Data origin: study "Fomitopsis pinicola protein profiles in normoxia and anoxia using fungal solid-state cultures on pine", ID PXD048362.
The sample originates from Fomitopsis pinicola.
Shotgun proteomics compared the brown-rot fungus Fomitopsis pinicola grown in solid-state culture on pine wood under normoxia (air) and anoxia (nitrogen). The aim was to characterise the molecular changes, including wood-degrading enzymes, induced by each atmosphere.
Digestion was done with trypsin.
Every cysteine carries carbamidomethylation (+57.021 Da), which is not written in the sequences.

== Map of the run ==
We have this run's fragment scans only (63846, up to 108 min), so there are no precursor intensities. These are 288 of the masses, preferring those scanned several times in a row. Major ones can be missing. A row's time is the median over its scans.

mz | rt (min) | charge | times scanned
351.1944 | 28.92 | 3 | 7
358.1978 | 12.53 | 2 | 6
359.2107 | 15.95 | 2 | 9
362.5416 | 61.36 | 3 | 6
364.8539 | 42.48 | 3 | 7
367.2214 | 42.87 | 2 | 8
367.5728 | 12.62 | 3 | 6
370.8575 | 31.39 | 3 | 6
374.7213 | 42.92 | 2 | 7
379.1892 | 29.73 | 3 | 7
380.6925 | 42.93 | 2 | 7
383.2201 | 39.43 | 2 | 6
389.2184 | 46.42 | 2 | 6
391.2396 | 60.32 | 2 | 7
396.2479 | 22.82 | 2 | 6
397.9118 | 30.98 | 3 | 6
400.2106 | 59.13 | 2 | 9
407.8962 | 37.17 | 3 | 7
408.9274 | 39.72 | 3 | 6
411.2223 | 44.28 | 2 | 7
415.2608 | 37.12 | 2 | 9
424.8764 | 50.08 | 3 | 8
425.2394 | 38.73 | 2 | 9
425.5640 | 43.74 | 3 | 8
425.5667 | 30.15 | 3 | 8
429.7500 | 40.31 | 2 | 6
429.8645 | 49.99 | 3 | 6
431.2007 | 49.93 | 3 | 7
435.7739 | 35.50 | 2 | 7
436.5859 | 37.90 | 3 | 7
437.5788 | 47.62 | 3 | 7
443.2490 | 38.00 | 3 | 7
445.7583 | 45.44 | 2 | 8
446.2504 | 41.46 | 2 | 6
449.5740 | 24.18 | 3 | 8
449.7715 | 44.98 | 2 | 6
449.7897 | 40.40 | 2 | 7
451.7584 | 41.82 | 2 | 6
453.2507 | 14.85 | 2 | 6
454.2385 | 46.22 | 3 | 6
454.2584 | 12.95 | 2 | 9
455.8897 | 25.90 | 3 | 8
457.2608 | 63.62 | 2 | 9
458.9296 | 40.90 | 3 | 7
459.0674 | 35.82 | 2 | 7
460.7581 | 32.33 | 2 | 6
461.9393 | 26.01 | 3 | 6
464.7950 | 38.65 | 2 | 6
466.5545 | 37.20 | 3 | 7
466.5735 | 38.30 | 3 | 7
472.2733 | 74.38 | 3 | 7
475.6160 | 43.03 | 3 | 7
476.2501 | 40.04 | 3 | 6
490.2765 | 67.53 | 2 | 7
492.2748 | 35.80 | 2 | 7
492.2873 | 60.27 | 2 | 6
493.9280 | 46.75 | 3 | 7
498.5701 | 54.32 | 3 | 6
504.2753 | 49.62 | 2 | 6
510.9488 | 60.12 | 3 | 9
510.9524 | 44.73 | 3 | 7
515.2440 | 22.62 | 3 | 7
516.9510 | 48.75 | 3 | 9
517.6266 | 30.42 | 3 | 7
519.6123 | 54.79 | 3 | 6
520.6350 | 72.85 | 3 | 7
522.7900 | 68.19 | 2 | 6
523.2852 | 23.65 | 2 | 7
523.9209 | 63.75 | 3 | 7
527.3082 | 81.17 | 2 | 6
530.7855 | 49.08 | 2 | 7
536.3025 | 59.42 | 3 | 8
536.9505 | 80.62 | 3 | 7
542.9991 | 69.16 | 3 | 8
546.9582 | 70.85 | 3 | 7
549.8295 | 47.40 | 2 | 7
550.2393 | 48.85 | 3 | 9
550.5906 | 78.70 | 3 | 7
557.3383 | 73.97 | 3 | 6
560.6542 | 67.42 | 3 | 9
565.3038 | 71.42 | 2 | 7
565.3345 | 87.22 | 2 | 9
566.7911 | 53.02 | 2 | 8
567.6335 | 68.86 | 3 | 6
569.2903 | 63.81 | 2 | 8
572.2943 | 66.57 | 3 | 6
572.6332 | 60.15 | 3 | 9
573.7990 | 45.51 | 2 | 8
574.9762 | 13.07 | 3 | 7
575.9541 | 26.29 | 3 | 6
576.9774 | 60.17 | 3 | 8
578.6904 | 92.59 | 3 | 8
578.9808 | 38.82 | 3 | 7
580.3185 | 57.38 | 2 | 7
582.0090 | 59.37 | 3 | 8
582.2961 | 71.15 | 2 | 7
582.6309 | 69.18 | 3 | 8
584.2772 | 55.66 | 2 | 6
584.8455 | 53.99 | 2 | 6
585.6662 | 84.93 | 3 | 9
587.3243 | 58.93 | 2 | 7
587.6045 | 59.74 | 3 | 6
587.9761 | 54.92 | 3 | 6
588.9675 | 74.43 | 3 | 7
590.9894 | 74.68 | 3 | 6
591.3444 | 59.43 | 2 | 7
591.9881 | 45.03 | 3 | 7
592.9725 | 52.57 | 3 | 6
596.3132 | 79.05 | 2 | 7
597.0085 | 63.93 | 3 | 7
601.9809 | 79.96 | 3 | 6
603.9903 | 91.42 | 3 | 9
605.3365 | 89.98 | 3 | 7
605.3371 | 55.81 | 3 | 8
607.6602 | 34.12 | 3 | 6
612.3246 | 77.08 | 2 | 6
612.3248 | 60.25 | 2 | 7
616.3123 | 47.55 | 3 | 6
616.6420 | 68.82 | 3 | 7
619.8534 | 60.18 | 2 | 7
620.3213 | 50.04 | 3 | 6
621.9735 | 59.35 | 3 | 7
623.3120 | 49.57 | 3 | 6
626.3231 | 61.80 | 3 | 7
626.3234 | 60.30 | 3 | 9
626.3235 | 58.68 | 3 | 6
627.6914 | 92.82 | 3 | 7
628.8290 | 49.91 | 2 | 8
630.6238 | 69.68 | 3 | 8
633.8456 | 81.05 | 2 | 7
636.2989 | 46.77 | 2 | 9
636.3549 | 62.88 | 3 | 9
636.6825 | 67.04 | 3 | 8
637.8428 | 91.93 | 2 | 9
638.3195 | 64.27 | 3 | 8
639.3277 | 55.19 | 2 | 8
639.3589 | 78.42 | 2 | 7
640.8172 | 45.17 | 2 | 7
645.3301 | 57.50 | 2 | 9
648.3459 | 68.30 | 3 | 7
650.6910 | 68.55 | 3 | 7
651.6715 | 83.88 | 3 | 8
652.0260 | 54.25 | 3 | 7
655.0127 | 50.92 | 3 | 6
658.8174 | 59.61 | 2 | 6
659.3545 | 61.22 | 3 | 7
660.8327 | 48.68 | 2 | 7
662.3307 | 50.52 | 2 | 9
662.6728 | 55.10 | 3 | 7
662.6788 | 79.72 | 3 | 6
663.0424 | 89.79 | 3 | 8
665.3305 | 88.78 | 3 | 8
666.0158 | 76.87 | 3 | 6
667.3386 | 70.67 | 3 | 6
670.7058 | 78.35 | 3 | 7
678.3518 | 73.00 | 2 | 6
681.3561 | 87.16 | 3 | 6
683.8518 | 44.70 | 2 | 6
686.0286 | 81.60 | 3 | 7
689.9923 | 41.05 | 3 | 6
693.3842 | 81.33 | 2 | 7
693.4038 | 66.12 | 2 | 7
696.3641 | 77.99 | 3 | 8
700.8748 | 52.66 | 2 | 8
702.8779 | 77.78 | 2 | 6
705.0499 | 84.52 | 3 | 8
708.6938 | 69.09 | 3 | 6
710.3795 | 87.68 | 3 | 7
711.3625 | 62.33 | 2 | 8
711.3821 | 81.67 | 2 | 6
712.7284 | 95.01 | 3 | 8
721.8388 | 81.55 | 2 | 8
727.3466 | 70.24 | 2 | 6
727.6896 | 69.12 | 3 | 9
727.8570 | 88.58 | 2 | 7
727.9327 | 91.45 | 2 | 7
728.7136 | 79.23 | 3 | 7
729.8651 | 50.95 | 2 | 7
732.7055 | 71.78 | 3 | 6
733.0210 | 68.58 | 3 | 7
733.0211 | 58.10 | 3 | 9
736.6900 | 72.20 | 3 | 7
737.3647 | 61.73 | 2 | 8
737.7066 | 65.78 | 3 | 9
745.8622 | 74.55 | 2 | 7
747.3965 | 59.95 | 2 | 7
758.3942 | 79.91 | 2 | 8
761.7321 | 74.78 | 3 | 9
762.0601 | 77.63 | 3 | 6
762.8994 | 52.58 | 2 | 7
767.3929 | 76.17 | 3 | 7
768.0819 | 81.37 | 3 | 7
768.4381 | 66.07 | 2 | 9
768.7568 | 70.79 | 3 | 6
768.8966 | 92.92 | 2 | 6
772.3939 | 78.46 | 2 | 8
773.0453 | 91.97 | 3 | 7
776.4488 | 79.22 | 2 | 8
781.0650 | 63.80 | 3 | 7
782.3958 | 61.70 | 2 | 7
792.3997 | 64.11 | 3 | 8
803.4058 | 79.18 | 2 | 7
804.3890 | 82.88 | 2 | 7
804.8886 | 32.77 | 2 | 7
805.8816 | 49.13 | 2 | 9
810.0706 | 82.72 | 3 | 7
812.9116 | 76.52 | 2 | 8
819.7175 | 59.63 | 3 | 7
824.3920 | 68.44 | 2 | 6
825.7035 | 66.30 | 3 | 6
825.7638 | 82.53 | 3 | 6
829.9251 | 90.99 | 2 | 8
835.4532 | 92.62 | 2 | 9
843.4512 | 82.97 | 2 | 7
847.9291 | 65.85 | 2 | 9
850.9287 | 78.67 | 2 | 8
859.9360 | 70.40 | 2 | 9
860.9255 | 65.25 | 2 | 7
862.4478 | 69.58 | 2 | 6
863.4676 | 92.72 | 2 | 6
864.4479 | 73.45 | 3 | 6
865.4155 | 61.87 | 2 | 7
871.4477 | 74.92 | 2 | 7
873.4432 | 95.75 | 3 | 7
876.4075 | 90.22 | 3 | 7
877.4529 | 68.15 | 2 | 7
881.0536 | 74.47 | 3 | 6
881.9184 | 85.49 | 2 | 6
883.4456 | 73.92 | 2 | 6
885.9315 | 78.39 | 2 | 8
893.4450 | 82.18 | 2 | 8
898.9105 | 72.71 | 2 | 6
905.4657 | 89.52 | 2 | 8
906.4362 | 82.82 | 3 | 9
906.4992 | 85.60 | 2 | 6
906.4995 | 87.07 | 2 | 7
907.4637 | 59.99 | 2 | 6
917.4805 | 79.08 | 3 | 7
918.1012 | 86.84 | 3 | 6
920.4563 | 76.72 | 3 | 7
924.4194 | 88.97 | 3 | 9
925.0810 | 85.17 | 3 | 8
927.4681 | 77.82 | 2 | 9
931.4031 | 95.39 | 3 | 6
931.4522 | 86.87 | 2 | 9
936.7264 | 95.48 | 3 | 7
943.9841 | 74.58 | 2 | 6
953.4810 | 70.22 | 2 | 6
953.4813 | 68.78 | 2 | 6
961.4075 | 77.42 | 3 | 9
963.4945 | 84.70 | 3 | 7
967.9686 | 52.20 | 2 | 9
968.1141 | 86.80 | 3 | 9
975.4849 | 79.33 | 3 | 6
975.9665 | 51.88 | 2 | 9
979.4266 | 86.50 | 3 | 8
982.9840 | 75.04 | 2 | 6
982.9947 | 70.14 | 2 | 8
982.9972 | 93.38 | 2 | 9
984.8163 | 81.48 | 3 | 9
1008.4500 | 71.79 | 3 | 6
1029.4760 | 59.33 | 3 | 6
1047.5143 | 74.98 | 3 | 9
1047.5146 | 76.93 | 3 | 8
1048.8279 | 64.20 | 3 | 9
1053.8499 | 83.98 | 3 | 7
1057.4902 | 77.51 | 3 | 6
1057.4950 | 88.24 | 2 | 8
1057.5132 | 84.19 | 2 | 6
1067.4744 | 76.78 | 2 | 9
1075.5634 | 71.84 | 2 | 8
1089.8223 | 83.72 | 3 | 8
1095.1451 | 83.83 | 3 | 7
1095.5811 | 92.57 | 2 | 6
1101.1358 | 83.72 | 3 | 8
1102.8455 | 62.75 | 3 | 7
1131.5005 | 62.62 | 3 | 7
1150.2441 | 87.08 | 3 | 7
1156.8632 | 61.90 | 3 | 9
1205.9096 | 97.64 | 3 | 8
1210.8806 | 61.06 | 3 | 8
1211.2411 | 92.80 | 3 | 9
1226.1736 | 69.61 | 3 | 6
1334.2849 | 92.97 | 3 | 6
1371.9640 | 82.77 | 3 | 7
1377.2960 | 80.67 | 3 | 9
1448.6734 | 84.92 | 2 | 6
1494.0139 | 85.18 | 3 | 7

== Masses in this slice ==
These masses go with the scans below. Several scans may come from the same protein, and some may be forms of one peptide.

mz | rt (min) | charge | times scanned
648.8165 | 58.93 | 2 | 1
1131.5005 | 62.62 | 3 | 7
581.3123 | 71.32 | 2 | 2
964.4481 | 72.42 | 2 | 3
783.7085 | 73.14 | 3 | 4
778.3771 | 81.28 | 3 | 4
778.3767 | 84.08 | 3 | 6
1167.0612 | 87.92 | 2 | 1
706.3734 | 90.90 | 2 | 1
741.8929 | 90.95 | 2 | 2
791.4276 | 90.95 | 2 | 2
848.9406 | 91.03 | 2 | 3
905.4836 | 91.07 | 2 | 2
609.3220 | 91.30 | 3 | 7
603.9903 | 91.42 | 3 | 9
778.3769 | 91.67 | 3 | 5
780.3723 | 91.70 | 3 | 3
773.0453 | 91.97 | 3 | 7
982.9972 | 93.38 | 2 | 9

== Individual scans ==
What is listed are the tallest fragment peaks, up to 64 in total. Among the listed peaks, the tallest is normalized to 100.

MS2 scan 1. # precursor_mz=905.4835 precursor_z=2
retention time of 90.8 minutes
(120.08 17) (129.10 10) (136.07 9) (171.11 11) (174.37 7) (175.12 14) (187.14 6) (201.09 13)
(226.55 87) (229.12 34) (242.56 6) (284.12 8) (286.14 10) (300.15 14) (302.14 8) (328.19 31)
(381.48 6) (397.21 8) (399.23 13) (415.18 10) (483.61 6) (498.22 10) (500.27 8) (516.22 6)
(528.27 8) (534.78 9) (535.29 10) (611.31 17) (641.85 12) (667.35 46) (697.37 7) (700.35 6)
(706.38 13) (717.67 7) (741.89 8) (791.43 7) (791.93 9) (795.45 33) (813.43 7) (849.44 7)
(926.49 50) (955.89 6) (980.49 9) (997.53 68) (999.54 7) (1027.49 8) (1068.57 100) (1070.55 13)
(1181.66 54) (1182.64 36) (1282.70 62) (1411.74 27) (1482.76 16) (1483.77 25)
Sequence: IDVAETLAAMKPTFFR, 99%
Protein: non-reducing end alpha-L-arabinofuranosidase (FOMPIDRAFT_47951, S8DV44, Fomitopsis schrenkii)
Matched peaks: [(120.08, "F immonium"), (171.11, "internal VA"), (175.12, "y1"), (201.09, "internal AE"), (229.12, "b2"), (284.12, "internal AET-H2O"), (286.14, "internal DVA"), (300.15, "internal VAE"), (302.14, "internal AET"), (328.19, "b3"), (399.23, "b4"), (415.18, "internal DVAE"), (500.27, "a5"), (528.27, "b5"), (534.78, "y9 2+"), (611.31, "b6-H2O"), (641.85, "y11 2+"), (667.35, "y5"), (697.37, "y12-H2O 2+"), (706.38, "y12 2+"), (741.89, "y13 2+"), (791.43, "y14 2+"), (795.45, "y6"), (813.43, "b8"), (926.49, "y7"), (980.49, "y8-NH3"), (997.53, "y8"), (1068.57, "y9"), (1181.66, "y10"), (1282.70, "y11"), (1411.74, "y12"), (1482.76, "y13"), (1483.77, "y13 M+1")]

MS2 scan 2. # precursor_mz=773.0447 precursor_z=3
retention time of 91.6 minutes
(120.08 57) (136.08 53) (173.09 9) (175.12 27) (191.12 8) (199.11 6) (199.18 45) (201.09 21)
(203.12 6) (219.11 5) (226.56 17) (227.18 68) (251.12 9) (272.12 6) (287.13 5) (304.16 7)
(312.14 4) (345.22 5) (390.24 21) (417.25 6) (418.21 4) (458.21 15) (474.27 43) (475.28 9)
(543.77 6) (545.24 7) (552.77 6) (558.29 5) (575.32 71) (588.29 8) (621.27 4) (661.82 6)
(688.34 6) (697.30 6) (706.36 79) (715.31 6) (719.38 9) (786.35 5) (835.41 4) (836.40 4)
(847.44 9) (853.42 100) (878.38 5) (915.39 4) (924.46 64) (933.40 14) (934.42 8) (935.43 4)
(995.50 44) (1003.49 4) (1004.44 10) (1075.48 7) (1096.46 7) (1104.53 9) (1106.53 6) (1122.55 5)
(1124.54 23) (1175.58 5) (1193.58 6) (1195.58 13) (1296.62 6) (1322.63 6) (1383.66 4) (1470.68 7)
Sequence: LLYPTMQSSTAEAAFMTGLER, 99%
Protein: non-reducing end alpha-L-arabinofuranosidase (FOMPIDRAFT_47951, S8DV44, Fomitopsis schrenkii)
Matched peaks: [(120.08, "F immonium"), (136.08, "Y immonium"), (173.09, "internal TA"), (175.12, "y1"), (191.12, "internal AF-CO"), (199.11, "internal PT"), (199.18, "a2"), (201.09, "internal AE"), (219.11, "internal AF"), (227.18, "b2"), (272.12, "internal AEA"), (287.13, "y2-NH3"), (304.16, "y2"), (390.24, "b3"), (417.25, "y3"), (418.21, "y7-H2O 2+"), (458.21, "internal PTMQ"), (474.27, "y4"), (545.24, "internal PTMQS"), (558.29, "y5-NH3"), (575.32, "y5"), (688.34, "y6-H2O"), (706.36, "y6"), (719.38, "b6"), (835.41, "y7-H2O"), (836.40, "y7-NH3"), (847.44, "b7"), (853.42, "y7"), (924.46, "y8"), (995.50, "y9"), (1003.49, "b9-H2O"), (1104.53, "b10-H2O"), (1106.53, "y10-H2O"), (1122.55, "b10"), (1124.54, "y10"), (1175.58, "b11-H2O"), (1193.58, "b11"), (1195.58, "y11"), (1296.62, "y12"), (1322.63, "b12"), (1383.66, "y13"), (1470.68, "y14")]

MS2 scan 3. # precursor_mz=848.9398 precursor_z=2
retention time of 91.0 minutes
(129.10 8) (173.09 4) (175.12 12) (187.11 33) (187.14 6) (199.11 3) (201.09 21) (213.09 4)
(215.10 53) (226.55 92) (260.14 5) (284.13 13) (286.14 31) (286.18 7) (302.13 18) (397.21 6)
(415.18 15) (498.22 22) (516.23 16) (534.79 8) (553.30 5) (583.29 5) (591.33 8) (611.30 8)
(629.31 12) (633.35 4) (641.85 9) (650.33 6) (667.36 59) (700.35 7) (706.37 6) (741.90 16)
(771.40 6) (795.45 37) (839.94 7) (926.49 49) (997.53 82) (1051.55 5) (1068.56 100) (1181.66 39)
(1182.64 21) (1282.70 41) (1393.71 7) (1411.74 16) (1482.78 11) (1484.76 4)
Compared with scan 1, the neutral mass is about 113.09 Da lighter. The peaks in common include that scan's y9 2+, y10, y11, y11 2+, y12, y12 2+, y13 and y13 2+. Shifted by that mass: that scan's b3 to 215.10 (b2 here), b4 to 286.14 (b3 here), b5 to 415.18 (b4 here), b8 to 700.35 (b7 here).
Sequence: DVAETLAAMKPTFFR, 99%
Protein: non-reducing end alpha-L-arabinofuranosidase (FOMPIDRAFT_47951, S8DV44, Fomitopsis schrenkii)
Matched peaks: [(173.09, "internal AE-CO"), (175.12, "y1"), (187.11, "a2"), (199.11, "internal PT"), (201.09, "internal AE"), (215.10, "b2"), (260.14, "internal MK"), (284.13, "internal AET-H2O"), (286.14, "b3"), (286.18, "internal TLA"), (302.13, "internal AET"), (415.18, "b4"), (498.22, "b5-H2O"), (516.23, "b5"), (534.79, "y9 2+"), (591.33, "y10 2+"), (611.30, "b6-H2O"), (629.31, "b6"), (633.35, "y11-NH3 2+"), (641.85, "y11 2+"), (650.33, "y5-NH3"), (667.36, "y5"), (700.35, "b7"), (706.37, "y12 2+"), (741.90, "y13 2+"), (795.45, "y6"), (839.94, "p-H2O 2+"), (926.49, "y7"), (997.53, "y8"), (1051.55, "y9-NH3"), (1068.56, "y9"), (1181.66, "y10"), (1282.70, "y11"), (1411.74, "y12"), (1482.78, "y13")]

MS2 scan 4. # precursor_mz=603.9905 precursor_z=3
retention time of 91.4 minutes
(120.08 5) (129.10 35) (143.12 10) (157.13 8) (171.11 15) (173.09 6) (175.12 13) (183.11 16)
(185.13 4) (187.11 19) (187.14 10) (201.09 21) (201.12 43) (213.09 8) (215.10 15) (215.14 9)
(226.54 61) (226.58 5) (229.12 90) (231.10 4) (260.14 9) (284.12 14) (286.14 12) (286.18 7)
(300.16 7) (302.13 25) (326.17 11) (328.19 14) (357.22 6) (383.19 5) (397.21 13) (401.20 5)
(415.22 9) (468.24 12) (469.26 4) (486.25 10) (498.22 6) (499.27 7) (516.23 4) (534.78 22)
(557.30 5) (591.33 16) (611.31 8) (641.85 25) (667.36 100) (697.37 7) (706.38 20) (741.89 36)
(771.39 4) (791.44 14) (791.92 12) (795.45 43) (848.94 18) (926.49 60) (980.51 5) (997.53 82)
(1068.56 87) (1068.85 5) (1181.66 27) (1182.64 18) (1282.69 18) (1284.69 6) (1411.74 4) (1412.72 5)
The same neutral mass as scan 1, in a different charge state. The peaks in common include scan 1's y9 2+, y10, y11, y11 2+, y12, y12 2+, y13 2+ and y14 2+.
Sequence: IDVAETLAAMKPTFFR, 99%
Protein: non-reducing end alpha-L-arabinofuranosidase (FOMPIDRAFT_47951, S8DV44, Fomitopsis schrenkii)
Matched peaks: [(120.08, "F immonium"), (143.12, "internal VA-CO"), (157.13, "internal LA-CO"), (171.11, "internal VA"), (173.09, "internal AE-CO"), (175.12, "y1"), (185.13, "internal LA"), (187.11, "internal DV-CO"), (187.14, "internal TL-CO"), (201.09, "internal AE"), (201.12, "a2"), (213.09, "internal ET-H2O"), (215.10, "internal DV"), (215.14, "internal TL"), (229.12, "b2"), (231.10, "internal ET"), (260.14, "internal MK"), (284.12, "internal AET-H2O"), (286.14, "internal DVA"), (286.18, "internal TLA"), (300.16, "internal VAE"), (302.13, "internal AET"), (328.19, "b3"), (357.22, "internal TLAA"), (401.20, "internal VAET"), (415.22, "internal AETL"), (469.26, "y3"), (499.27, "y8 2+"), (534.78, "y9 2+"), (591.33, "y10 2+"), (611.31, "b6-H2O"), (641.85, "y11 2+"), (667.36, "y5"), (697.37, "y12-H2O 2+"), (706.38, "y12 2+"), (741.89, "y13 2+"), (791.44, "y14 2+"), (795.45, "y6"), (848.94, "y15 2+"), (926.49, "y7"), (980.51, "y8-NH3"), (997.53, "y8"), (1068.56, "y9"), (1181.66, "y10"), (1282.69, "y11"), (1411.74, "y12")]

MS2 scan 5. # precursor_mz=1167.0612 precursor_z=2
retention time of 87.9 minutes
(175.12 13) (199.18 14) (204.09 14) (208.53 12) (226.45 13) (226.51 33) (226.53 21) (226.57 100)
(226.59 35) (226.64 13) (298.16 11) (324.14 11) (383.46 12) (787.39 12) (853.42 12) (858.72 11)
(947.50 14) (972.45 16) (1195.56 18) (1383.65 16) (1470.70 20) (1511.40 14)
Relative to scan 2, this peptide measures about 16.00 Da heavier. The peaks in common include scan 2's y1, y7, y11, y13 and y14.
Sequence: LLYPTM[+15.9949]QSSTAEAAFMTGLER, 90%
Protein: non-reducing end alpha-L-arabinofuranosidase (FOMPIDRAFT_47951, S8DV44, Fomitopsis schrenkii)
Matched peaks: [(175.12, "y1"), (199.18, "a2"), (853.42, "y7"), (972.45, "y18 2+"), (1195.56, "y11"), (1383.65, "y13"), (1470.70, "y14")]

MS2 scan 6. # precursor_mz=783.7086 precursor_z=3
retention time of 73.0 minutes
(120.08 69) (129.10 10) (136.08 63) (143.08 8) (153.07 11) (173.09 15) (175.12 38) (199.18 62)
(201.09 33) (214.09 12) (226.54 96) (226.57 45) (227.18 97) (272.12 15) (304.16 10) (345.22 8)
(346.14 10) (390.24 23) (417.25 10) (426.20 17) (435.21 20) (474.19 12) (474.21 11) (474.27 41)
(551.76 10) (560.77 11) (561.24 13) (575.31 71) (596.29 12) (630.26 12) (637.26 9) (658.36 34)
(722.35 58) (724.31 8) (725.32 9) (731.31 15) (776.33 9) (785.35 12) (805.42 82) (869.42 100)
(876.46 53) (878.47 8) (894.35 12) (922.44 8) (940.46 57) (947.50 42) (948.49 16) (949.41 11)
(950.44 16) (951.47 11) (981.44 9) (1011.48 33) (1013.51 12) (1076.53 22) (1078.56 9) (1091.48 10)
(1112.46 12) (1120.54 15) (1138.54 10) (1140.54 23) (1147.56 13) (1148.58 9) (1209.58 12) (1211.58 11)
Compared with scan 2, the neutral mass is about 31.99 Da heavier. The peaks in common include that scan's b2, b3, y1, y2, y3, y4 and y5.
Sequence: LLYPTM[+15.9949]QSSTAEAAFM[+15.9949]TGLER, 99%
Protein: non-reducing end alpha-L-arabinofuranosidase (FOMPIDRAFT_47951, S8DV44, Fomitopsis schrenkii)
Matched peaks: [(120.08, "F immonium"), (136.08, "Y immonium"), (143.08, "internal AA"), (173.09, "internal TA"), (175.12, "y1"), (199.18, "a2"), (201.09, "internal AE"), (227.18, "b2"), (272.12, "internal AEA"), (304.16, "y2"), (346.14, "internal PTM[+15.9949]"), (390.24, "b3"), (417.25, "y3"), (426.20, "y7-H2O 2+"), (435.21, "y7 2+"), (474.27, "y4"), (575.31, "y5"), (658.36, "y6-CH4SO"), (722.35, "y6"), (805.42, "y7-CH4SO"), (869.42, "y7"), (876.46, "y8-CH4SO"), (922.44, "y8-H2O"), (940.46, "y8"), (947.50, "y9-CH4SO"), (1011.48, "y9"), (1076.53, "y10-CH4SO"), (1120.54, "b10-H2O"), (1138.54, "b10"), (1140.54, "y10"), (1209.58, "b11"), (1211.58, "y11")]

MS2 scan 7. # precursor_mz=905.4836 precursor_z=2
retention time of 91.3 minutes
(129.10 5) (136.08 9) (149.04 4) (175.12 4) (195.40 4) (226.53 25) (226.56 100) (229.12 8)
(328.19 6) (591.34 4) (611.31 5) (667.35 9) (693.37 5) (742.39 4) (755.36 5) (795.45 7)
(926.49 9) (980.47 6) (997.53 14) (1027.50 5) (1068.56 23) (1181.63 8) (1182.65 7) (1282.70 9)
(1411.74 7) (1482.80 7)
The same precursor as scan 1 and at about the same time. The peaks in common include that scan's y5, y6, y7, y8, y9, y10, y11 and y12.
Sequence: IDVAETLAAMKPTFFR, 99%
Protein: non-reducing end alpha-L-arabinofuranosidase (FOMPIDRAFT_47951, S8DV44, Fomitopsis schrenkii)
Matched peaks: [(175.12, "y1"), (229.12, "b2"), (328.19, "b3"), (591.34, "y10 2+"), (611.31, "b6-H2O"), (667.35, "y5"), (742.39, "b7"), (795.45, "y6"), (926.49, "y7"), (997.53, "y8"), (1068.56, "y9"), (1181.63, "y10"), (1282.70, "y11"), (1411.74, "y12"), (1482.80, "y13")]

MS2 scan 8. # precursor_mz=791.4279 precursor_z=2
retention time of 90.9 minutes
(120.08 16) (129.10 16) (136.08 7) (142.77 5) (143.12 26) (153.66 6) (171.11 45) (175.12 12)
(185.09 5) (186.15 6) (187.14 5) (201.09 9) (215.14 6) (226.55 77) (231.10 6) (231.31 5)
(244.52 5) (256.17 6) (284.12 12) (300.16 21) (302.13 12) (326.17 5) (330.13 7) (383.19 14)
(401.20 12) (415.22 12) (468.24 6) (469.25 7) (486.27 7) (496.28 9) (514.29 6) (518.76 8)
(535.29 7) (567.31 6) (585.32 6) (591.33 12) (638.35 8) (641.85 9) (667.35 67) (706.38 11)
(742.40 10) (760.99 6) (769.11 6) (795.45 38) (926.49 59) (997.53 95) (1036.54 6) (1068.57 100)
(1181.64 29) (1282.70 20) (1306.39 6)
Relative to scan 3, this peptide measures about 115.02 Da lighter. Recurring here: scan 3's y7, y8, y9, y10, y10 2+, y11, y11 2+ and y12 2+. Shifted by that mass: scan 3's b3 to 171.11 (b2 here), b4 to 300.16 (b3 here), b5 to 401.20 (b4 here), b6 to 514.29 (b5 here), b7 to 585.32 (b6 here).
Sequence: VAETLAAMKPTFFR, 99%
Protein: non-reducing end alpha-L-arabinofuranosidase (FOMPIDRAFT_47951, S8DV44, Fomitopsis schrenkii)
Matched peaks: [(120.08, "F immonium"), (143.12, "a2"), (171.11, "b2"), (175.12, "y1"), (187.14, "internal TL-CO"), (201.09, "internal AE"), (215.14, "internal TL"), (231.10, "internal ET"), (256.17, "internal LAA"), (284.12, "internal AET-H2O"), (300.16, "b3"), (302.13, "internal AET"), (383.19, "b4-H2O"), (401.20, "b4"), (415.22, "internal AETL"), (469.25, "y3"), (496.28, "b5-H2O"), (514.29, "b5"), (567.31, "b6-H2O"), (585.32, "b6"), (591.33, "y10 2+"), (638.35, "b7-H2O"), (641.85, "y11 2+"), (667.35, "y5"), (706.38, "y12 2+"), (795.45, "y6"), (926.49, "y7"), (997.53, "y8"), (1068.57, "y9"), (1181.64, "y10"), (1282.70, "y11")]

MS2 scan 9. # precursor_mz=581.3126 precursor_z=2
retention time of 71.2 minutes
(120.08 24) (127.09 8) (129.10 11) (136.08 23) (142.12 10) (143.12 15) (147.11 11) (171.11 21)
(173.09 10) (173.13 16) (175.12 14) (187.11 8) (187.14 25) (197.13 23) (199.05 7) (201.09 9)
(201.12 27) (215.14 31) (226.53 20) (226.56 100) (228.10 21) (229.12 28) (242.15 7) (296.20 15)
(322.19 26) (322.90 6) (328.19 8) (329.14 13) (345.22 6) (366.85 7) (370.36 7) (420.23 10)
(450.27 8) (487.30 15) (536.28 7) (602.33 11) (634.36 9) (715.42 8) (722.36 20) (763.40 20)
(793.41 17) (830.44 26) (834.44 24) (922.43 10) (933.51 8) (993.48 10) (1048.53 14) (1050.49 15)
Relative to scan 4, the neutral mass is about 648.34 Da lighter. Recurring here: that scan's b2 and b3. Moved by the same mass: that scan's y6 to 147.11 (y1 here), y9 to 420.23 (y4 here), y11 to 634.36 (y6 here), y12 to 763.40 (y7 here).
Sequence: IDVAETLAAMK, 99%
Protein: non-reducing end alpha-L-arabinofuranosidase (FOMPIDRAFT_47951, S8DV44, Fomitopsis schrenkii)
Matched peaks: [(129.10, "y1-H2O"), (147.11, "y1"), (201.12, "a2"), (229.12, "b2"), (328.19, "b3"), (420.23, "y4"), (634.36, "y6"), (763.40, "y7"), (834.44, "y8"), (933.51, "y9"), (1048.53, "y10")]

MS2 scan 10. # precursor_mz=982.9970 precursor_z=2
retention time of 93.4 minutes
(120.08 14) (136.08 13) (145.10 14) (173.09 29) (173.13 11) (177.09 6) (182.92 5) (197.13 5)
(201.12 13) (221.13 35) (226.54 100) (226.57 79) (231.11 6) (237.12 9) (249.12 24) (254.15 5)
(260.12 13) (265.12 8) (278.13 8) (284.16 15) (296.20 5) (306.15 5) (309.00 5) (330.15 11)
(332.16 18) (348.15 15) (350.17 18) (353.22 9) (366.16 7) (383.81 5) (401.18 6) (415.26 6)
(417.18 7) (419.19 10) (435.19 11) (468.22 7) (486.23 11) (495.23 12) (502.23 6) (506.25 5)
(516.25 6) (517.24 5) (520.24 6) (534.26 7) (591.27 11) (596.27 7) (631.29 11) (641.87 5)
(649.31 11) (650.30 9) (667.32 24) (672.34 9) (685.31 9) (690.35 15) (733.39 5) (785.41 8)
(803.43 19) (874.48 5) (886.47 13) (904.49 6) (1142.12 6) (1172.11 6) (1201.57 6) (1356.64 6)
Sequence: TFTYTAPSYSVGVITVTAS, 90%
Protein: non-reducing end alpha-L-arabinofuranosidase (FOMPIDRAFT_47951, S8DV44, Fomitopsis schrenkii)
Matched peaks: [(120.08, "F immonium"), (136.08, "Y immonium"), (177.09, "y2"), (221.13, "a2"), (231.11, "b2-H2O"), (249.12, "b2"), (260.12, "y3-H2O"), (278.13, "y3"), (330.15, "internal PSY-H2O"), (332.16, "b3-H2O"), (348.15, "internal PSY"), (350.17, "b3"), (366.16, "internal TYT"), (419.19, "internal APSY"), (435.19, "internal PSYS"), (495.23, "b4-H2O"), (591.27, "internal PSYSVG"), (596.27, "b5-H2O"), (667.32, "b6-H2O"), (685.31, "b6"), (1356.64, "b13-H2O")]

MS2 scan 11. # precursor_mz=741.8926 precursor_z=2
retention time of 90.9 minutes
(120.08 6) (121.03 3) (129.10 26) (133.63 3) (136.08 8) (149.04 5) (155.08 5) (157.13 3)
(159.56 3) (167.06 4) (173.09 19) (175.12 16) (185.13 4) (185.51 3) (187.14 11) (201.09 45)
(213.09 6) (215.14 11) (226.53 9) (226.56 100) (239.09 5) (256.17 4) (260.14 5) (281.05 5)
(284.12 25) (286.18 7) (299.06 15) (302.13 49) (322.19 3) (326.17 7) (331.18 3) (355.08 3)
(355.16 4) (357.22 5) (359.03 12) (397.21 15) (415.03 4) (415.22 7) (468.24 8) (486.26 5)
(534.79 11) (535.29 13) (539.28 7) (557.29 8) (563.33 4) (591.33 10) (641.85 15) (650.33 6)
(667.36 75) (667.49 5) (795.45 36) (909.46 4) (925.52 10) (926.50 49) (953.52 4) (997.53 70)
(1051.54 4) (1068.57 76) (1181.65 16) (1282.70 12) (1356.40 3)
Compared with scan 8, this peptide measures about 99.07 Da lighter. The peaks in common include scan 8's y5, y6, y7, y8, y9, y10, y10 2+ and y11. Moved by the same mass: that scan's b3 to 201.09 (b2 here), b4 to 302.13 (b3 here), b5 to 415.22 (b4 here), b6 to 486.26 (b5 here).
Sequence: AETLAAMKPTFFR, 99%
Protein: non-reducing end alpha-L-arabinofuranosidase (FOMPIDRAFT_47951, S8DV44, Fomitopsis schrenkii)
Matched peaks: [(120.08, "F immonium"), (157.13, "internal LA-CO"), (173.09, "a2"), (175.12, "y1"), (185.13, "internal LA"), (187.14, "internal TL-CO"), (201.09, "b2"), (215.14, "internal TL"), (256.17, "internal LAA"), (260.14, "internal MK"), (284.12, "b3-H2O"), (286.18, "internal TLA"), (302.13, "b3"), (322.19, "y2"), (331.18, "internal AMK"), (357.22, "internal TLAA"), (397.21, "b4-H2O"), (415.22, "b4"), (468.24, "b5-H2O"), (486.26, "b5"), (534.79, "y9 2+"), (535.29, "y9 2+ M+1"), (539.28, "b6-H2O"), (557.29, "b6"), (591.33, "y10 2+"), (650.33, "y5-NH3"), (667.36, "y5"), (795.45, "y6"), (909.46, "y7-NH3"), (926.50, "y7"), (997.53, "y8"), (1051.54, "y9-NH3"), (1068.57, "y9"), (1181.65, "y10"), (1282.70, "y11")]

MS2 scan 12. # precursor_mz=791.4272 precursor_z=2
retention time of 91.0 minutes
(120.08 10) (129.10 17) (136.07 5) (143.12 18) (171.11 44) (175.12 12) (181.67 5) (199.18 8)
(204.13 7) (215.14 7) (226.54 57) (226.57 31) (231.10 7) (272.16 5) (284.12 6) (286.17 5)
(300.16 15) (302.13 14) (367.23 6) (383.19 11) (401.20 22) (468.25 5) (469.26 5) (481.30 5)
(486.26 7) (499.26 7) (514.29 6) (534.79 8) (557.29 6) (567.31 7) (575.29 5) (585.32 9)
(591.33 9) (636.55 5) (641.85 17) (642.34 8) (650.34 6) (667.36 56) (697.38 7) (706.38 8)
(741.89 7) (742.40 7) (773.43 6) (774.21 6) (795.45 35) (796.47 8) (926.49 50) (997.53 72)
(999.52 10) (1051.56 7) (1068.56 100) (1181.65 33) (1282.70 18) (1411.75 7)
Same precursor as scan 8 and at about the same time. Recurring here: that scan's y7, y8, y9, y10, y10 2+, y11, y11 2+ and y12 2+.
Sequence: VAETLAAMKPTFFR, 99%
Protein: non-reducing end alpha-L-arabinofuranosidase (FOMPIDRAFT_47951, S8DV44, Fomitopsis schrenkii)
Matched peaks: [(120.08, "F immonium"), (143.12, "a2"), (171.11, "b2"), (175.12, "y1"), (215.14, "internal TL"), (231.10, "internal ET"), (272.16, "a3"), (284.12, "internal AET-H2O"), (286.17, "internal TLA"), (300.16, "b3"), (302.13, "internal AET"), (383.19, "b4-H2O"), (401.20, "b4"), (469.26, "y3"), (499.26, "y8 2+"), (514.29, "b5"), (534.79, "y9 2+"), (557.29, "b11 2+"), (567.31, "b6-H2O"), (585.32, "b6"), (591.33, "y10 2+"), (641.85, "y11 2+"), (650.34, "y5-NH3"), (667.36, "y5"), (697.38, "y12-H2O 2+"), (706.38, "y12 2+"), (741.89, "y13 2+"), (795.45, "y6"), (926.49, "y7"), (997.53, "y8"), (1051.56, "y9-NH3"), (1068.56, "y9"), (1181.65, "y10"), (1282.70, "y11"), (1411.75, "y12")]

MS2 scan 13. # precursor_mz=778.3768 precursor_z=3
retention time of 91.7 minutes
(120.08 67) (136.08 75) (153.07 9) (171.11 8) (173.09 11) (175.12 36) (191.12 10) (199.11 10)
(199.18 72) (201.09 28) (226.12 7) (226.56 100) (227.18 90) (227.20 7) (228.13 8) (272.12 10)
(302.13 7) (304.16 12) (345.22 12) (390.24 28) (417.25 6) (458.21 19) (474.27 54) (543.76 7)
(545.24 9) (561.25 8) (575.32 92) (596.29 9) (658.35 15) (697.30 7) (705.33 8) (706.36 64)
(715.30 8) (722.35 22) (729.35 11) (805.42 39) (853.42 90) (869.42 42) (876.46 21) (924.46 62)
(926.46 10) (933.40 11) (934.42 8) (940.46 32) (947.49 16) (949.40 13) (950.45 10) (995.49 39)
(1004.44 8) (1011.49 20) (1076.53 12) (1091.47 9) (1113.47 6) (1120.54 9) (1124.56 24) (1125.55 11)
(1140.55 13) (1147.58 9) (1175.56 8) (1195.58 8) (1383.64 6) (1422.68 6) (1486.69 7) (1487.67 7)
The same neutral mass as scan 5, at another charge, but 4 min later. Shared peaks include that scan's y1, y7 and y11.
Sequence: LLYPTM[+15.9949]QSSTAEAAFMTGLER, 99%
Protein: non-reducing end alpha-L-arabinofuranosidase (FOMPIDRAFT_47951, S8DV44, Fomitopsis schrenkii)
Matched peaks: [(120.08, "F immonium"), (136.08, "Y immonium"), (171.11, "internal GL"), (173.09, "internal TA"), (175.12, "y1"), (199.11, "internal PT"), (199.18, "a2"), (201.09, "internal AE"), (227.18, "b2"), (272.12, "internal AEA"), (304.16, "y2"), (390.24, "b3"), (417.25, "y3"), (474.27, "y4"), (575.32, "y5"), (706.36, "y6"), (853.42, "y7"), (924.46, "y8"), (995.49, "y9"), (1120.54, "b10-H2O"), (1195.58, "y11")]

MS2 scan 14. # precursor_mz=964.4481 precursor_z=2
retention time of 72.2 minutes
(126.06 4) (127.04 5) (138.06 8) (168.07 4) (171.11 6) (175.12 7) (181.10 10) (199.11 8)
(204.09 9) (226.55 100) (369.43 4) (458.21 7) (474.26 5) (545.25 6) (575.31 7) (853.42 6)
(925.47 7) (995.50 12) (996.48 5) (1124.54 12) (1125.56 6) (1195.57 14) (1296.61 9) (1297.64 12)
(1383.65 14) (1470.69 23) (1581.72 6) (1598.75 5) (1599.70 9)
Relative to scan 2, the neutral mass is about 389.23 Da lighter. Shared peaks include that scan's y5, y7, y9, y10, y11, y12, y13 and y14. Moved by the same mass: scan 2's b7 to 458.21 (b4 here).
Sequence: PTMQSSTAEAAFMTGLER, 99%
Protein: non-reducing end alpha-L-arabinofuranosidase (FOMPIDRAFT_47951, S8DV44, Fomitopsis schrenkii)
Matched peaks: [(171.11, "a2"), (175.12, "y1"), (181.10, "b2-H2O"), (199.11, "b2"), (458.21, "b4"), (545.25, "b5"), (575.31, "y5"), (853.42, "y7"), (995.50, "y9"), (1124.54, "y10"), (1195.57, "y11"), (1296.61, "y12"), (1383.65, "y13"), (1470.69, "y14"), (1581.72, "y15-NH3"), (1598.75, "y15")]

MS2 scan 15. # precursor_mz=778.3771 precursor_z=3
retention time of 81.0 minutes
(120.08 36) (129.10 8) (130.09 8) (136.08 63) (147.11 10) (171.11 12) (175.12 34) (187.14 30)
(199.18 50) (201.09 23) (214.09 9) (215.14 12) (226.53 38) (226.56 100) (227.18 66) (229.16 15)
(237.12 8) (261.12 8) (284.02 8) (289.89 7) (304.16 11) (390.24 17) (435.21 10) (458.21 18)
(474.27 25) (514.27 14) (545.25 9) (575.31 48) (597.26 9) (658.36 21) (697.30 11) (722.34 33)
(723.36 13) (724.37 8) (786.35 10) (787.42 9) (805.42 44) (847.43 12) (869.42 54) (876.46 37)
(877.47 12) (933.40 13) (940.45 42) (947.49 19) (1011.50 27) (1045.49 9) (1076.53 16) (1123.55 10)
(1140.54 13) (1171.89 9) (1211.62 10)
Same precursor as scan 13, but 11 min earlier. A modification may sit on another residue here, which would move the fragments between the two sites. Shared peaks include scan 13's b2, b3, y1, y2, y4 and y5.
Sequence: LLYPTMQSSTAEAAFM[+15.9949]TGLER, 99%
Protein: non-reducing end alpha-L-arabinofuranosidase (FOMPIDRAFT_47951, S8DV44, Fomitopsis schrenkii)
Matched peaks: [(120.08, "F immonium"), (136.08, "Y immonium"), (171.11, "internal GL"), (175.12, "y1"), (199.18, "a2"), (201.09, "internal AE"), (227.18, "b2"), (261.12, "internal YP"), (304.16, "y2"), (390.24, "b3"), (435.21, "y7 2+"), (458.21, "internal PTMQ"), (474.27, "y4"), (575.31, "y5"), (658.36, "y6-CH4SO"), (722.34, "y6"), (805.42, "y7-CH4SO"), (847.43, "b7"), (869.42, "y7"), (876.46, "y8-CH4SO"), (940.45, "y8"), (947.49, "y9-CH4SO"), (1011.50, "y9"), (1076.53, "y10-CH4SO"), (1140.54, "y10")]

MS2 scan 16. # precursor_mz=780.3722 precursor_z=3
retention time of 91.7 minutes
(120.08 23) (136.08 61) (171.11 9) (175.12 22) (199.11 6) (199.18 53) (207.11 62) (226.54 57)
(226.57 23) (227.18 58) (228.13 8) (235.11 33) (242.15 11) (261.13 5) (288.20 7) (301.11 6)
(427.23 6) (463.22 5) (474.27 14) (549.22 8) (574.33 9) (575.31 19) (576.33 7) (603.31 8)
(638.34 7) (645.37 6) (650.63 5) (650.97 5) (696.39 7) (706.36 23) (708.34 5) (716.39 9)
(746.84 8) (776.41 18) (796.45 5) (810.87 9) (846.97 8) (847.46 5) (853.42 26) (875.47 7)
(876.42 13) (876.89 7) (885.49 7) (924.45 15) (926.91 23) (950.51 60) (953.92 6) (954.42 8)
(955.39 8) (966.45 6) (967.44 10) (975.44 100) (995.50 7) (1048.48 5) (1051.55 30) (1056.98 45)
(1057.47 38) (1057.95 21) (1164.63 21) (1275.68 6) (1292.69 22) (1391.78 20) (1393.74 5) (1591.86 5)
Compared with scan 2, the neutral mass is about 21.98 Da heavier. The peaks in common include that scan's b2, y1, y4, y5, y6, y7, y8 and y9.
Sequence: LLYPTMQSSTAEAAFMTGLER with a sodium ion in place of a proton (+21.982 Da); the site is not settled, 90%
Protein: non-reducing end alpha-L-arabinofuranosidase (FOMPIDRAFT_47951, S8DV44, Fomitopsis schrenkii)
Matched peaks: [(120.08, "F immonium"), (136.08, "Y immonium"), (171.11, "internal GL"), (175.12, "y1"), (199.11, "internal PT"), (199.18, "a2"), (227.18, "b2"), (474.27, "y4"), (575.31, "y5"), (650.63, "y18 3+"), (706.36, "y6"), (746.84, "y14 2+"), (810.87, "y15 2+"), (853.42, "y7"), (924.45, "y8"), (926.91, "y17 2+"), (966.45, "y18-H2O 2+"), (975.44, "y18 2+"), (995.50, "y9"), (1056.98, "y19 2+")]

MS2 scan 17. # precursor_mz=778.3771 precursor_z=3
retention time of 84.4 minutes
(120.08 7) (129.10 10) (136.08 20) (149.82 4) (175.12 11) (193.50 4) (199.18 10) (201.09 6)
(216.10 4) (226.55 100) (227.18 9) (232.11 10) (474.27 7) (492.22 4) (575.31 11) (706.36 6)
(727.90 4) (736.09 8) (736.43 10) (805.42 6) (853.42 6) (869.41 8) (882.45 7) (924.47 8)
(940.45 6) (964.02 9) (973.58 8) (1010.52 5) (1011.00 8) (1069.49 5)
The same precursor as scan 15, but 3 min later. A modification may sit on another residue here, which would move the fragments between the two sites. Shared peaks include scan 15's b2, y1, y4 and y5.
Sequence: LLYPTM[+15.9949]QSSTAEAAFMTGLER, 85%
Protein: non-reducing end alpha-L-arabinofuranosidase (FOMPIDRAFT_47951, S8DV44, Fomitopsis schrenkii)
Matched peaks: [(120.08, "F immonium"), (136.08, "Y immonium"), (175.12, "y1"), (199.18, "a2"), (227.18, "b2"), (474.27, "y4"), (575.31, "y5"), (706.36, "y6"), (853.42, "y7"), (924.47, "y8")]

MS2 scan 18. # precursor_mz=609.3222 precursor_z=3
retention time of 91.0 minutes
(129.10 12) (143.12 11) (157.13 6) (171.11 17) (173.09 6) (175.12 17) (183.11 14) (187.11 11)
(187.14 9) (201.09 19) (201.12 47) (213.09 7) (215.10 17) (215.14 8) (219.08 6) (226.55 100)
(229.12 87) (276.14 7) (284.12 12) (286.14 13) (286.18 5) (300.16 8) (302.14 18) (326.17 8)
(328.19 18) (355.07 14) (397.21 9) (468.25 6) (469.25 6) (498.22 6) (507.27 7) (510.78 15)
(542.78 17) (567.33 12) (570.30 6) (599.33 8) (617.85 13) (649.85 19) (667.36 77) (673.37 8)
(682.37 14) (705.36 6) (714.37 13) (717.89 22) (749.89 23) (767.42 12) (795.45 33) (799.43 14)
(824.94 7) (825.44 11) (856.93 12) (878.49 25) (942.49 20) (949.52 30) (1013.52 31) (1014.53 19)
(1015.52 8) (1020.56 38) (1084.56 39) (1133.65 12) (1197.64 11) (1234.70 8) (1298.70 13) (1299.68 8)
Relative to scan 7, the neutral mass is about 15.99 Da heavier. The peaks in common include scan 7's b2, b3, y1, y5 and y6. Shifted by that mass, divided by the ion's charge: scan 7's y7 to 942.49, y8 to 1013.52, y9 to 1084.56, y10 to 1197.64, y10 2+ to 599.33.
Sequence: IDVAETLAAM[+15.9949]KPTFFR, 99%
Protein: non-reducing end alpha-L-arabinofuranosidase (FOMPIDRAFT_47951, S8DV44, Fomitopsis schrenkii)
Matched peaks: [(143.12, "internal VA-CO"), (171.11, "internal VA"), (173.09, "internal AE-CO"), (175.12, "y1"), (187.11, "internal DV-CO"), (187.14, "internal TL-CO"), (201.09, "internal AE"), (201.12, "a2"), (215.10, "internal DV"), (215.14, "internal TL"), (219.08, "internal AM[+15.9949]"), (229.12, "b2"), (276.14, "internal M[+15.9949]K"), (284.12, "internal AET-H2O"), (286.14, "internal DVA"), (286.18, "internal TLA"), (300.16, "internal VAE"), (302.14, "internal AET"), (328.19, "b3"), (469.25, "y3"), (507.27, "y8 2+"), (510.78, "y9-CH4SO 2+"), (542.78, "y9 2+"), (567.33, "y10-CH4SO 2+"), (570.30, "y4"), (599.33, "y10 2+"), (617.85, "y11-CH4SO 2+"), (649.85, "y11 2+"), (667.36, "y5"), (682.37, "y12-CH4SO 2+"), (705.36, "y12-H2O 2+"), (714.37, "y12 2+"), (717.89, "y13-CH4SO 2+"), (749.89, "y13 2+"), (767.42, "y14-CH4SO 2+"), (795.45, "y6"), (799.43, "y14 2+"), (824.94, "y15-CH4SO 2+"), (825.44, "y15-CH4SO 2+ M+1"), (856.93, "y15 2+"), (878.49, "y7-CH4SO"), (942.49, "y7"), (949.52, "y8-CH4SO"), (1013.52, "y8"), (1020.56, "y9-CH4SO"), (1084.56, "y9"), (1197.64, "y10"), (1234.70, "y11-CH4SO"), (1298.70, "y11")]

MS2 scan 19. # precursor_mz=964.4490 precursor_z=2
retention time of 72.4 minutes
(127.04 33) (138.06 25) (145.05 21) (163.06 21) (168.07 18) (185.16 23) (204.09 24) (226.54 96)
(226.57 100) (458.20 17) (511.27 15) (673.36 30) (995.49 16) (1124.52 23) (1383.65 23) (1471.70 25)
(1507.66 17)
The same precursor as scan 14 and at about the same time. Shared peaks include that scan's b4, y9, y10 and y13.
Sequence: PTMQSSTAEAAFMTGLER, 60%
Protein: non-reducing end alpha-L-arabinofuranosidase (FOMPIDRAFT_47951, S8DV44, Fomitopsis schrenkii), if the peptide is right
Matched peaks: [(458.20, "b4"), (995.49, "y9"), (1124.52, "y10"), (1383.65, "y13")]

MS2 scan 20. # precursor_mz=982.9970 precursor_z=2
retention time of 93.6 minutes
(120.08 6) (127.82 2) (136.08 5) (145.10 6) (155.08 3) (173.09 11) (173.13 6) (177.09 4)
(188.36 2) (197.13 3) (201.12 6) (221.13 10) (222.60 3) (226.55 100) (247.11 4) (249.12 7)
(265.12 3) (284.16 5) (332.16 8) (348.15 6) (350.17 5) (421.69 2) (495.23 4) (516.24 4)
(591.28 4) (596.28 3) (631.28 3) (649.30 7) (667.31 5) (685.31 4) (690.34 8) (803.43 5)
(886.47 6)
Same precursor as scan 10 and at about the same time. Shared peaks include that scan's b2, b3, b6 and y2.
Sequence: TFTYTAPSYSVGVITVTAS, 60%
Protein: non-reducing end alpha-L-arabinofuranosidase (FOMPIDRAFT_47951, S8DV44, Fomitopsis schrenkii), if the peptide is right
Matched peaks: [(120.08, "F immonium"), (136.08, "Y immonium"), (177.09, "y2"), (221.13, "a2"), (249.12, "b2"), (332.16, "b3-H2O"), (348.15, "internal PSY"), (350.17, "b3"), (495.23, "b4-H2O"), (591.28, "internal PSYSVG"), (596.28, "b5-H2O"), (667.31, "b6-H2O"), (685.31, "b6")]

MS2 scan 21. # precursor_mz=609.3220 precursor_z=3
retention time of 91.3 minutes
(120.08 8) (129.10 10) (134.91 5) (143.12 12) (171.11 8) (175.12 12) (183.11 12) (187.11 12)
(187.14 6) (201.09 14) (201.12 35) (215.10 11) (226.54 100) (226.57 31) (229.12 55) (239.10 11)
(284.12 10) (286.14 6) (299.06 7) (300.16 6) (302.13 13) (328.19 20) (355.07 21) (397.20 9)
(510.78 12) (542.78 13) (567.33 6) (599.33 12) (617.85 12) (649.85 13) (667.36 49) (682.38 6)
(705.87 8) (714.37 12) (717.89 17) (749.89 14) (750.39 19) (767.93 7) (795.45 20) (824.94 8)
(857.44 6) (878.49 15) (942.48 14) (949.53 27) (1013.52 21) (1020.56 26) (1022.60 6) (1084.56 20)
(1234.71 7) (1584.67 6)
Same precursor as scan 18 and at about the same time. The peaks in common include that scan's y7, y8, y9, y9 2+, y10 2+, y11 2+, y12 2+ and y13 2+.
Sequence: IDVAETLAAM[+15.9949]KPTFFR, 99%
Protein: non-reducing end alpha-L-arabinofuranosidase (FOMPIDRAFT_47951, S8DV44, Fomitopsis schrenkii)
Matched peaks: [(120.08, "F immonium"), (143.12, "internal VA-CO"), (171.11, "internal VA"), (175.12, "y1"), (187.11, "internal DV-CO"), (201.09, "internal AE"), (201.12, "a2"), (215.10, "internal DV"), (229.12, "b2"), (284.12, "internal AET-H2O"), (286.14, "internal DVA"), (300.16, "internal VAE"), (302.13, "internal AET"), (328.19, "b3"), (510.78, "y9-CH4SO 2+"), (542.78, "y9 2+"), (567.33, "y10-CH4SO 2+"), (599.33, "y10 2+"), (617.85, "y11-CH4SO 2+"), (649.85, "y11 2+"), (667.36, "y5"), (714.37, "y12 2+"), (717.89, "y13-CH4SO 2+"), (749.89, "y13 2+"), (750.39, "y13 2+ M+1"), (795.45, "y6"), (942.48, "y7"), (1013.52, "y8"), (1020.56, "y9-CH4SO"), (1084.56, "y9")]

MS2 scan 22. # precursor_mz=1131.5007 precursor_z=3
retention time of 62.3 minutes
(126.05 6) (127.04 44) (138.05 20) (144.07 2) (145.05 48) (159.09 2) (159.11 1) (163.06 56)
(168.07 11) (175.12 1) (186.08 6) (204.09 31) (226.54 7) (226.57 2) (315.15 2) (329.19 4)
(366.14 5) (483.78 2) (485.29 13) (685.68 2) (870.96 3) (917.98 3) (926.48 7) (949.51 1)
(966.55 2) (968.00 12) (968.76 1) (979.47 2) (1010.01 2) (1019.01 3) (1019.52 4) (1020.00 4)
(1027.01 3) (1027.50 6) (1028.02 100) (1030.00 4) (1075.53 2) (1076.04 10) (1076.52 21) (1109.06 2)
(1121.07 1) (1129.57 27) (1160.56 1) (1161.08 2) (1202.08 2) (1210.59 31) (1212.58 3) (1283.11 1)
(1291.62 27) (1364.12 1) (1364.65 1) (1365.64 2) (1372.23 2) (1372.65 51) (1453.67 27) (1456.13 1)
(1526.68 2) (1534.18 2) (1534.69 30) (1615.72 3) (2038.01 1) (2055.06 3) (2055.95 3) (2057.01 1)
Sequence: WQWN[+1540.5285]ATVGPLVDRPGR, 90%
Protein: non-reducing end alpha-L-arabinofuranosidase (FOMPIDRAFT_47951, S8DV44, Fomitopsis schrenkii)
Matched peaks: [(138.05, "oxonium HexNAc fragment"), (144.07, "oxonium HexNAc fragment"), (159.09, "W immonium"), (168.07, "oxonium HexNAc-2H2O"), (175.12, "y1"), (186.08, "oxonium HexNAc-H2O"), (204.09, "oxonium HexNAc"), (315.15, "b2"), (329.19, "y3"), (366.14, "oxonium HexHexNAc"), (483.78, "y9 2+"), (485.29, "y4"), (685.68, "Y1 3+"), (926.48, "Y0 2+"), (949.51, "y9-NH3"), (966.55, "y9"), (1028.02, "Y1 2+"), (1129.57, "Y2 2+"), (1210.59, "Y3 2+"), (1291.62, "Y4 2+"), (1372.65, "Y5 2+"), (2055.06, "Y1")]

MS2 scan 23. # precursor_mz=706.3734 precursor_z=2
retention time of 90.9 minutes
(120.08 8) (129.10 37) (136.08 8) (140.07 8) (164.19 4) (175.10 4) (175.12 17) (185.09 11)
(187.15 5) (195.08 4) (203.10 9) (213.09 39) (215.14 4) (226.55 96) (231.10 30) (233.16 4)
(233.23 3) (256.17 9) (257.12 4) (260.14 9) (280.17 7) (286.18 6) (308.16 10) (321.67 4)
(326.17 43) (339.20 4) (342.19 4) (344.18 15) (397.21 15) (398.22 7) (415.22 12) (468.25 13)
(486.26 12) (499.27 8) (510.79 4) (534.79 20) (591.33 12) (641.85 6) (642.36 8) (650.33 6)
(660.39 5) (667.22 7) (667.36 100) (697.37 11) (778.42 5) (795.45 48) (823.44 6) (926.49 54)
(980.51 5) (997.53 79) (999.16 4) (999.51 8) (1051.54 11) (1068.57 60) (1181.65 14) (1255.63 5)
Against scan 11, the neutral mass is about 71.04 Da lighter. Recurring here: scan 11's y5, y6, y7, y8, y9, y9 2+, y10 and y10 2+. Shifted by that mass: scan 11's b3 to 231.10 (b2 here), b4 to 344.18 (b3 here), b5 to 415.22 (b4 here), b6 to 486.26 (b5 here).
Sequence: ETLAAMKPTFFR, 99%
Protein: non-reducing end alpha-L-arabinofuranosidase (FOMPIDRAFT_47951, S8DV44, Fomitopsis schrenkii)
Matched peaks: [(120.08, "F immonium"), (175.12, "y1"), (187.15, "internal TL-CO"), (203.10, "a2"), (213.09, "b2-H2O"), (215.14, "internal TL"), (231.10, "b2"), (256.17, "internal LAA"), (260.14, "internal MK"), (286.18, "internal TLA"), (326.17, "b3-H2O"), (344.18, "b3"), (397.21, "b4-H2O"), (415.22, "b4"), (468.25, "b5-H2O"), (486.26, "b5"), (499.27, "y8 2+"), (534.79, "y9 2+"), (591.33, "y10 2+"), (641.85, "y11 2+"), (642.36, "y11 2+ M+1"), (650.33, "y5-NH3"), (667.36, "y5"), (697.37, "p-H2O 2+"), (778.42, "y6-NH3"), (795.45, "y6"), (926.49, "y7"), (980.51, "y8-NH3"), (997.53, "y8"), (1051.54, "y9-NH3"), (1068.57, "y9"), (1181.65, "y10")]

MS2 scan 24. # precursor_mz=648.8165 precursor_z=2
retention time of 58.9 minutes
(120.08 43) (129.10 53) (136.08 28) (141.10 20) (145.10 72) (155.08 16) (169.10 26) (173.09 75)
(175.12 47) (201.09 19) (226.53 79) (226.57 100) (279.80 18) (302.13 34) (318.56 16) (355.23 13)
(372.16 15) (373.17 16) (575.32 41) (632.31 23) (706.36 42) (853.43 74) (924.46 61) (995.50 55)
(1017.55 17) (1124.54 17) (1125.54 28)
Against scan 14, this peptide measures about 631.26 Da lighter. Recurring here: scan 14's y1, y5, y7, y9 and y10.
Sequence: TAEAAFMTGLER, 99%
Protein: non-reducing end alpha-L-arabinofuranosidase (FOMPIDRAFT_47951, S8DV44, Fomitopsis schrenkii)
Matched peaks: [(120.08, "F immonium"), (145.10, "a2"), (155.08, "b2-H2O"), (173.09, "b2"), (175.12, "y1"), (201.09, "internal AE"), (302.13, "b3"), (373.17, "b4"), (575.32, "y5"), (706.36, "y6"), (853.43, "y7"), (924.46, "y8"), (995.50, "y9"), (1124.54, "y10")]

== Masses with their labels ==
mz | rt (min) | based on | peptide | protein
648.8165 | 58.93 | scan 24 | TAEAAFMTGLER | non-reducing end alpha-L-arabinofuranosidase (S8DV44)
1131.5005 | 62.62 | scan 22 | WQWN[+1540.5285]ATVGPLVDRPGR | non-reducing end alpha-L-arabinofuranosidase (S8DV44)
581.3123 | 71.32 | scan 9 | IDVAETLAAMK | non-reducing end alpha-L-arabinofuranosidase (S8DV44)
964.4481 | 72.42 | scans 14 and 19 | PTMQSSTAEAAFMTGLER | non-reducing end alpha-L-arabinofuranosidase (S8DV44)
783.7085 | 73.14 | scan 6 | LLYPTM[+15.9949]QSSTAEAAFM[+15.9949]TGLER | non-reducing end alpha-L-arabinofuranosidase (S8DV44)
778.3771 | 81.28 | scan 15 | LLYPTMQSSTAEAAFM[+15.9949]TGLER | non-reducing end alpha-L-arabinofuranosidase (S8DV44)
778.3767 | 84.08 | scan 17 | LLYPTM[+15.9949]QSSTAEAAFMTGLER | non-reducing end alpha-L-arabinofuranosidase (S8DV44)
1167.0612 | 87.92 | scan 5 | LLYPTM[+15.9949]QSSTAEAAFMTGLER | non-reducing end alpha-L-arabinofuranosidase (S8DV44)
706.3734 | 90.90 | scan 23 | ETLAAMKPTFFR | non-reducing end alpha-L-arabinofuranosidase (S8DV44)
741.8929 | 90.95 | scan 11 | AETLAAMKPTFFR | non-reducing end alpha-L-arabinofuranosidase (S8DV44)
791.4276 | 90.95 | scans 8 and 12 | VAETLAAMKPTFFR | non-reducing end alpha-L-arabinofuranosidase (S8DV44)
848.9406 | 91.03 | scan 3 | DVAETLAAMKPTFFR | non-reducing end alpha-L-arabinofuranosidase (S8DV44)
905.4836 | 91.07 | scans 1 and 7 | IDVAETLAAMKPTFFR | non-reducing end alpha-L-arabinofuranosidase (S8DV44)
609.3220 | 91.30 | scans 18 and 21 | IDVAETLAAM[+15.9949]KPTFFR | non-reducing end alpha-L-arabinofuranosidase (S8DV44)
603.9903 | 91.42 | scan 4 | IDVAETLAAMKPTFFR | non-reducing end alpha-L-arabinofuranosidase (S8DV44)
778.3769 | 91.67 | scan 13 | LLYPTM[+15.9949]QSSTAEAAFMTGLER | non-reducing end alpha-L-arabinofuranosidase (S8DV44)
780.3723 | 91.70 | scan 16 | LLYPTMQSSTAEAAFMTGLER, carrying a sodium ion in place of a proton (+21.982 Da) at an undetermined site | non-reducing end alpha-L-arabinofuranosidase (S8DV44)
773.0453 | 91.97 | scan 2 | LLYPTMQSSTAEAAFMTGLER | non-reducing end alpha-L-arabinofuranosidase (S8DV44)
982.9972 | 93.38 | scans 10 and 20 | TFTYTAPSYSVGVITVTAS | non-reducing end alpha-L-arabinofuranosidase (S8DV44)

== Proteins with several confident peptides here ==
- Scans 1, 2, 3, 4, 5, 6, 7, 8, 9, 10, 11, 12, 13, 14, 15, 16, 17, 18, 21, 22, 23 and 24: 11 peptides of non-reducing end alpha-L-arabinofuranosidase (FOMPIDRAFT_47951, S8DV44, Fomitopsis schrenkii). These scans cover residues 218-233, 248-263, 455-475 and 614-632 of its 632 residues. Scans 19 and 20 may belong here too.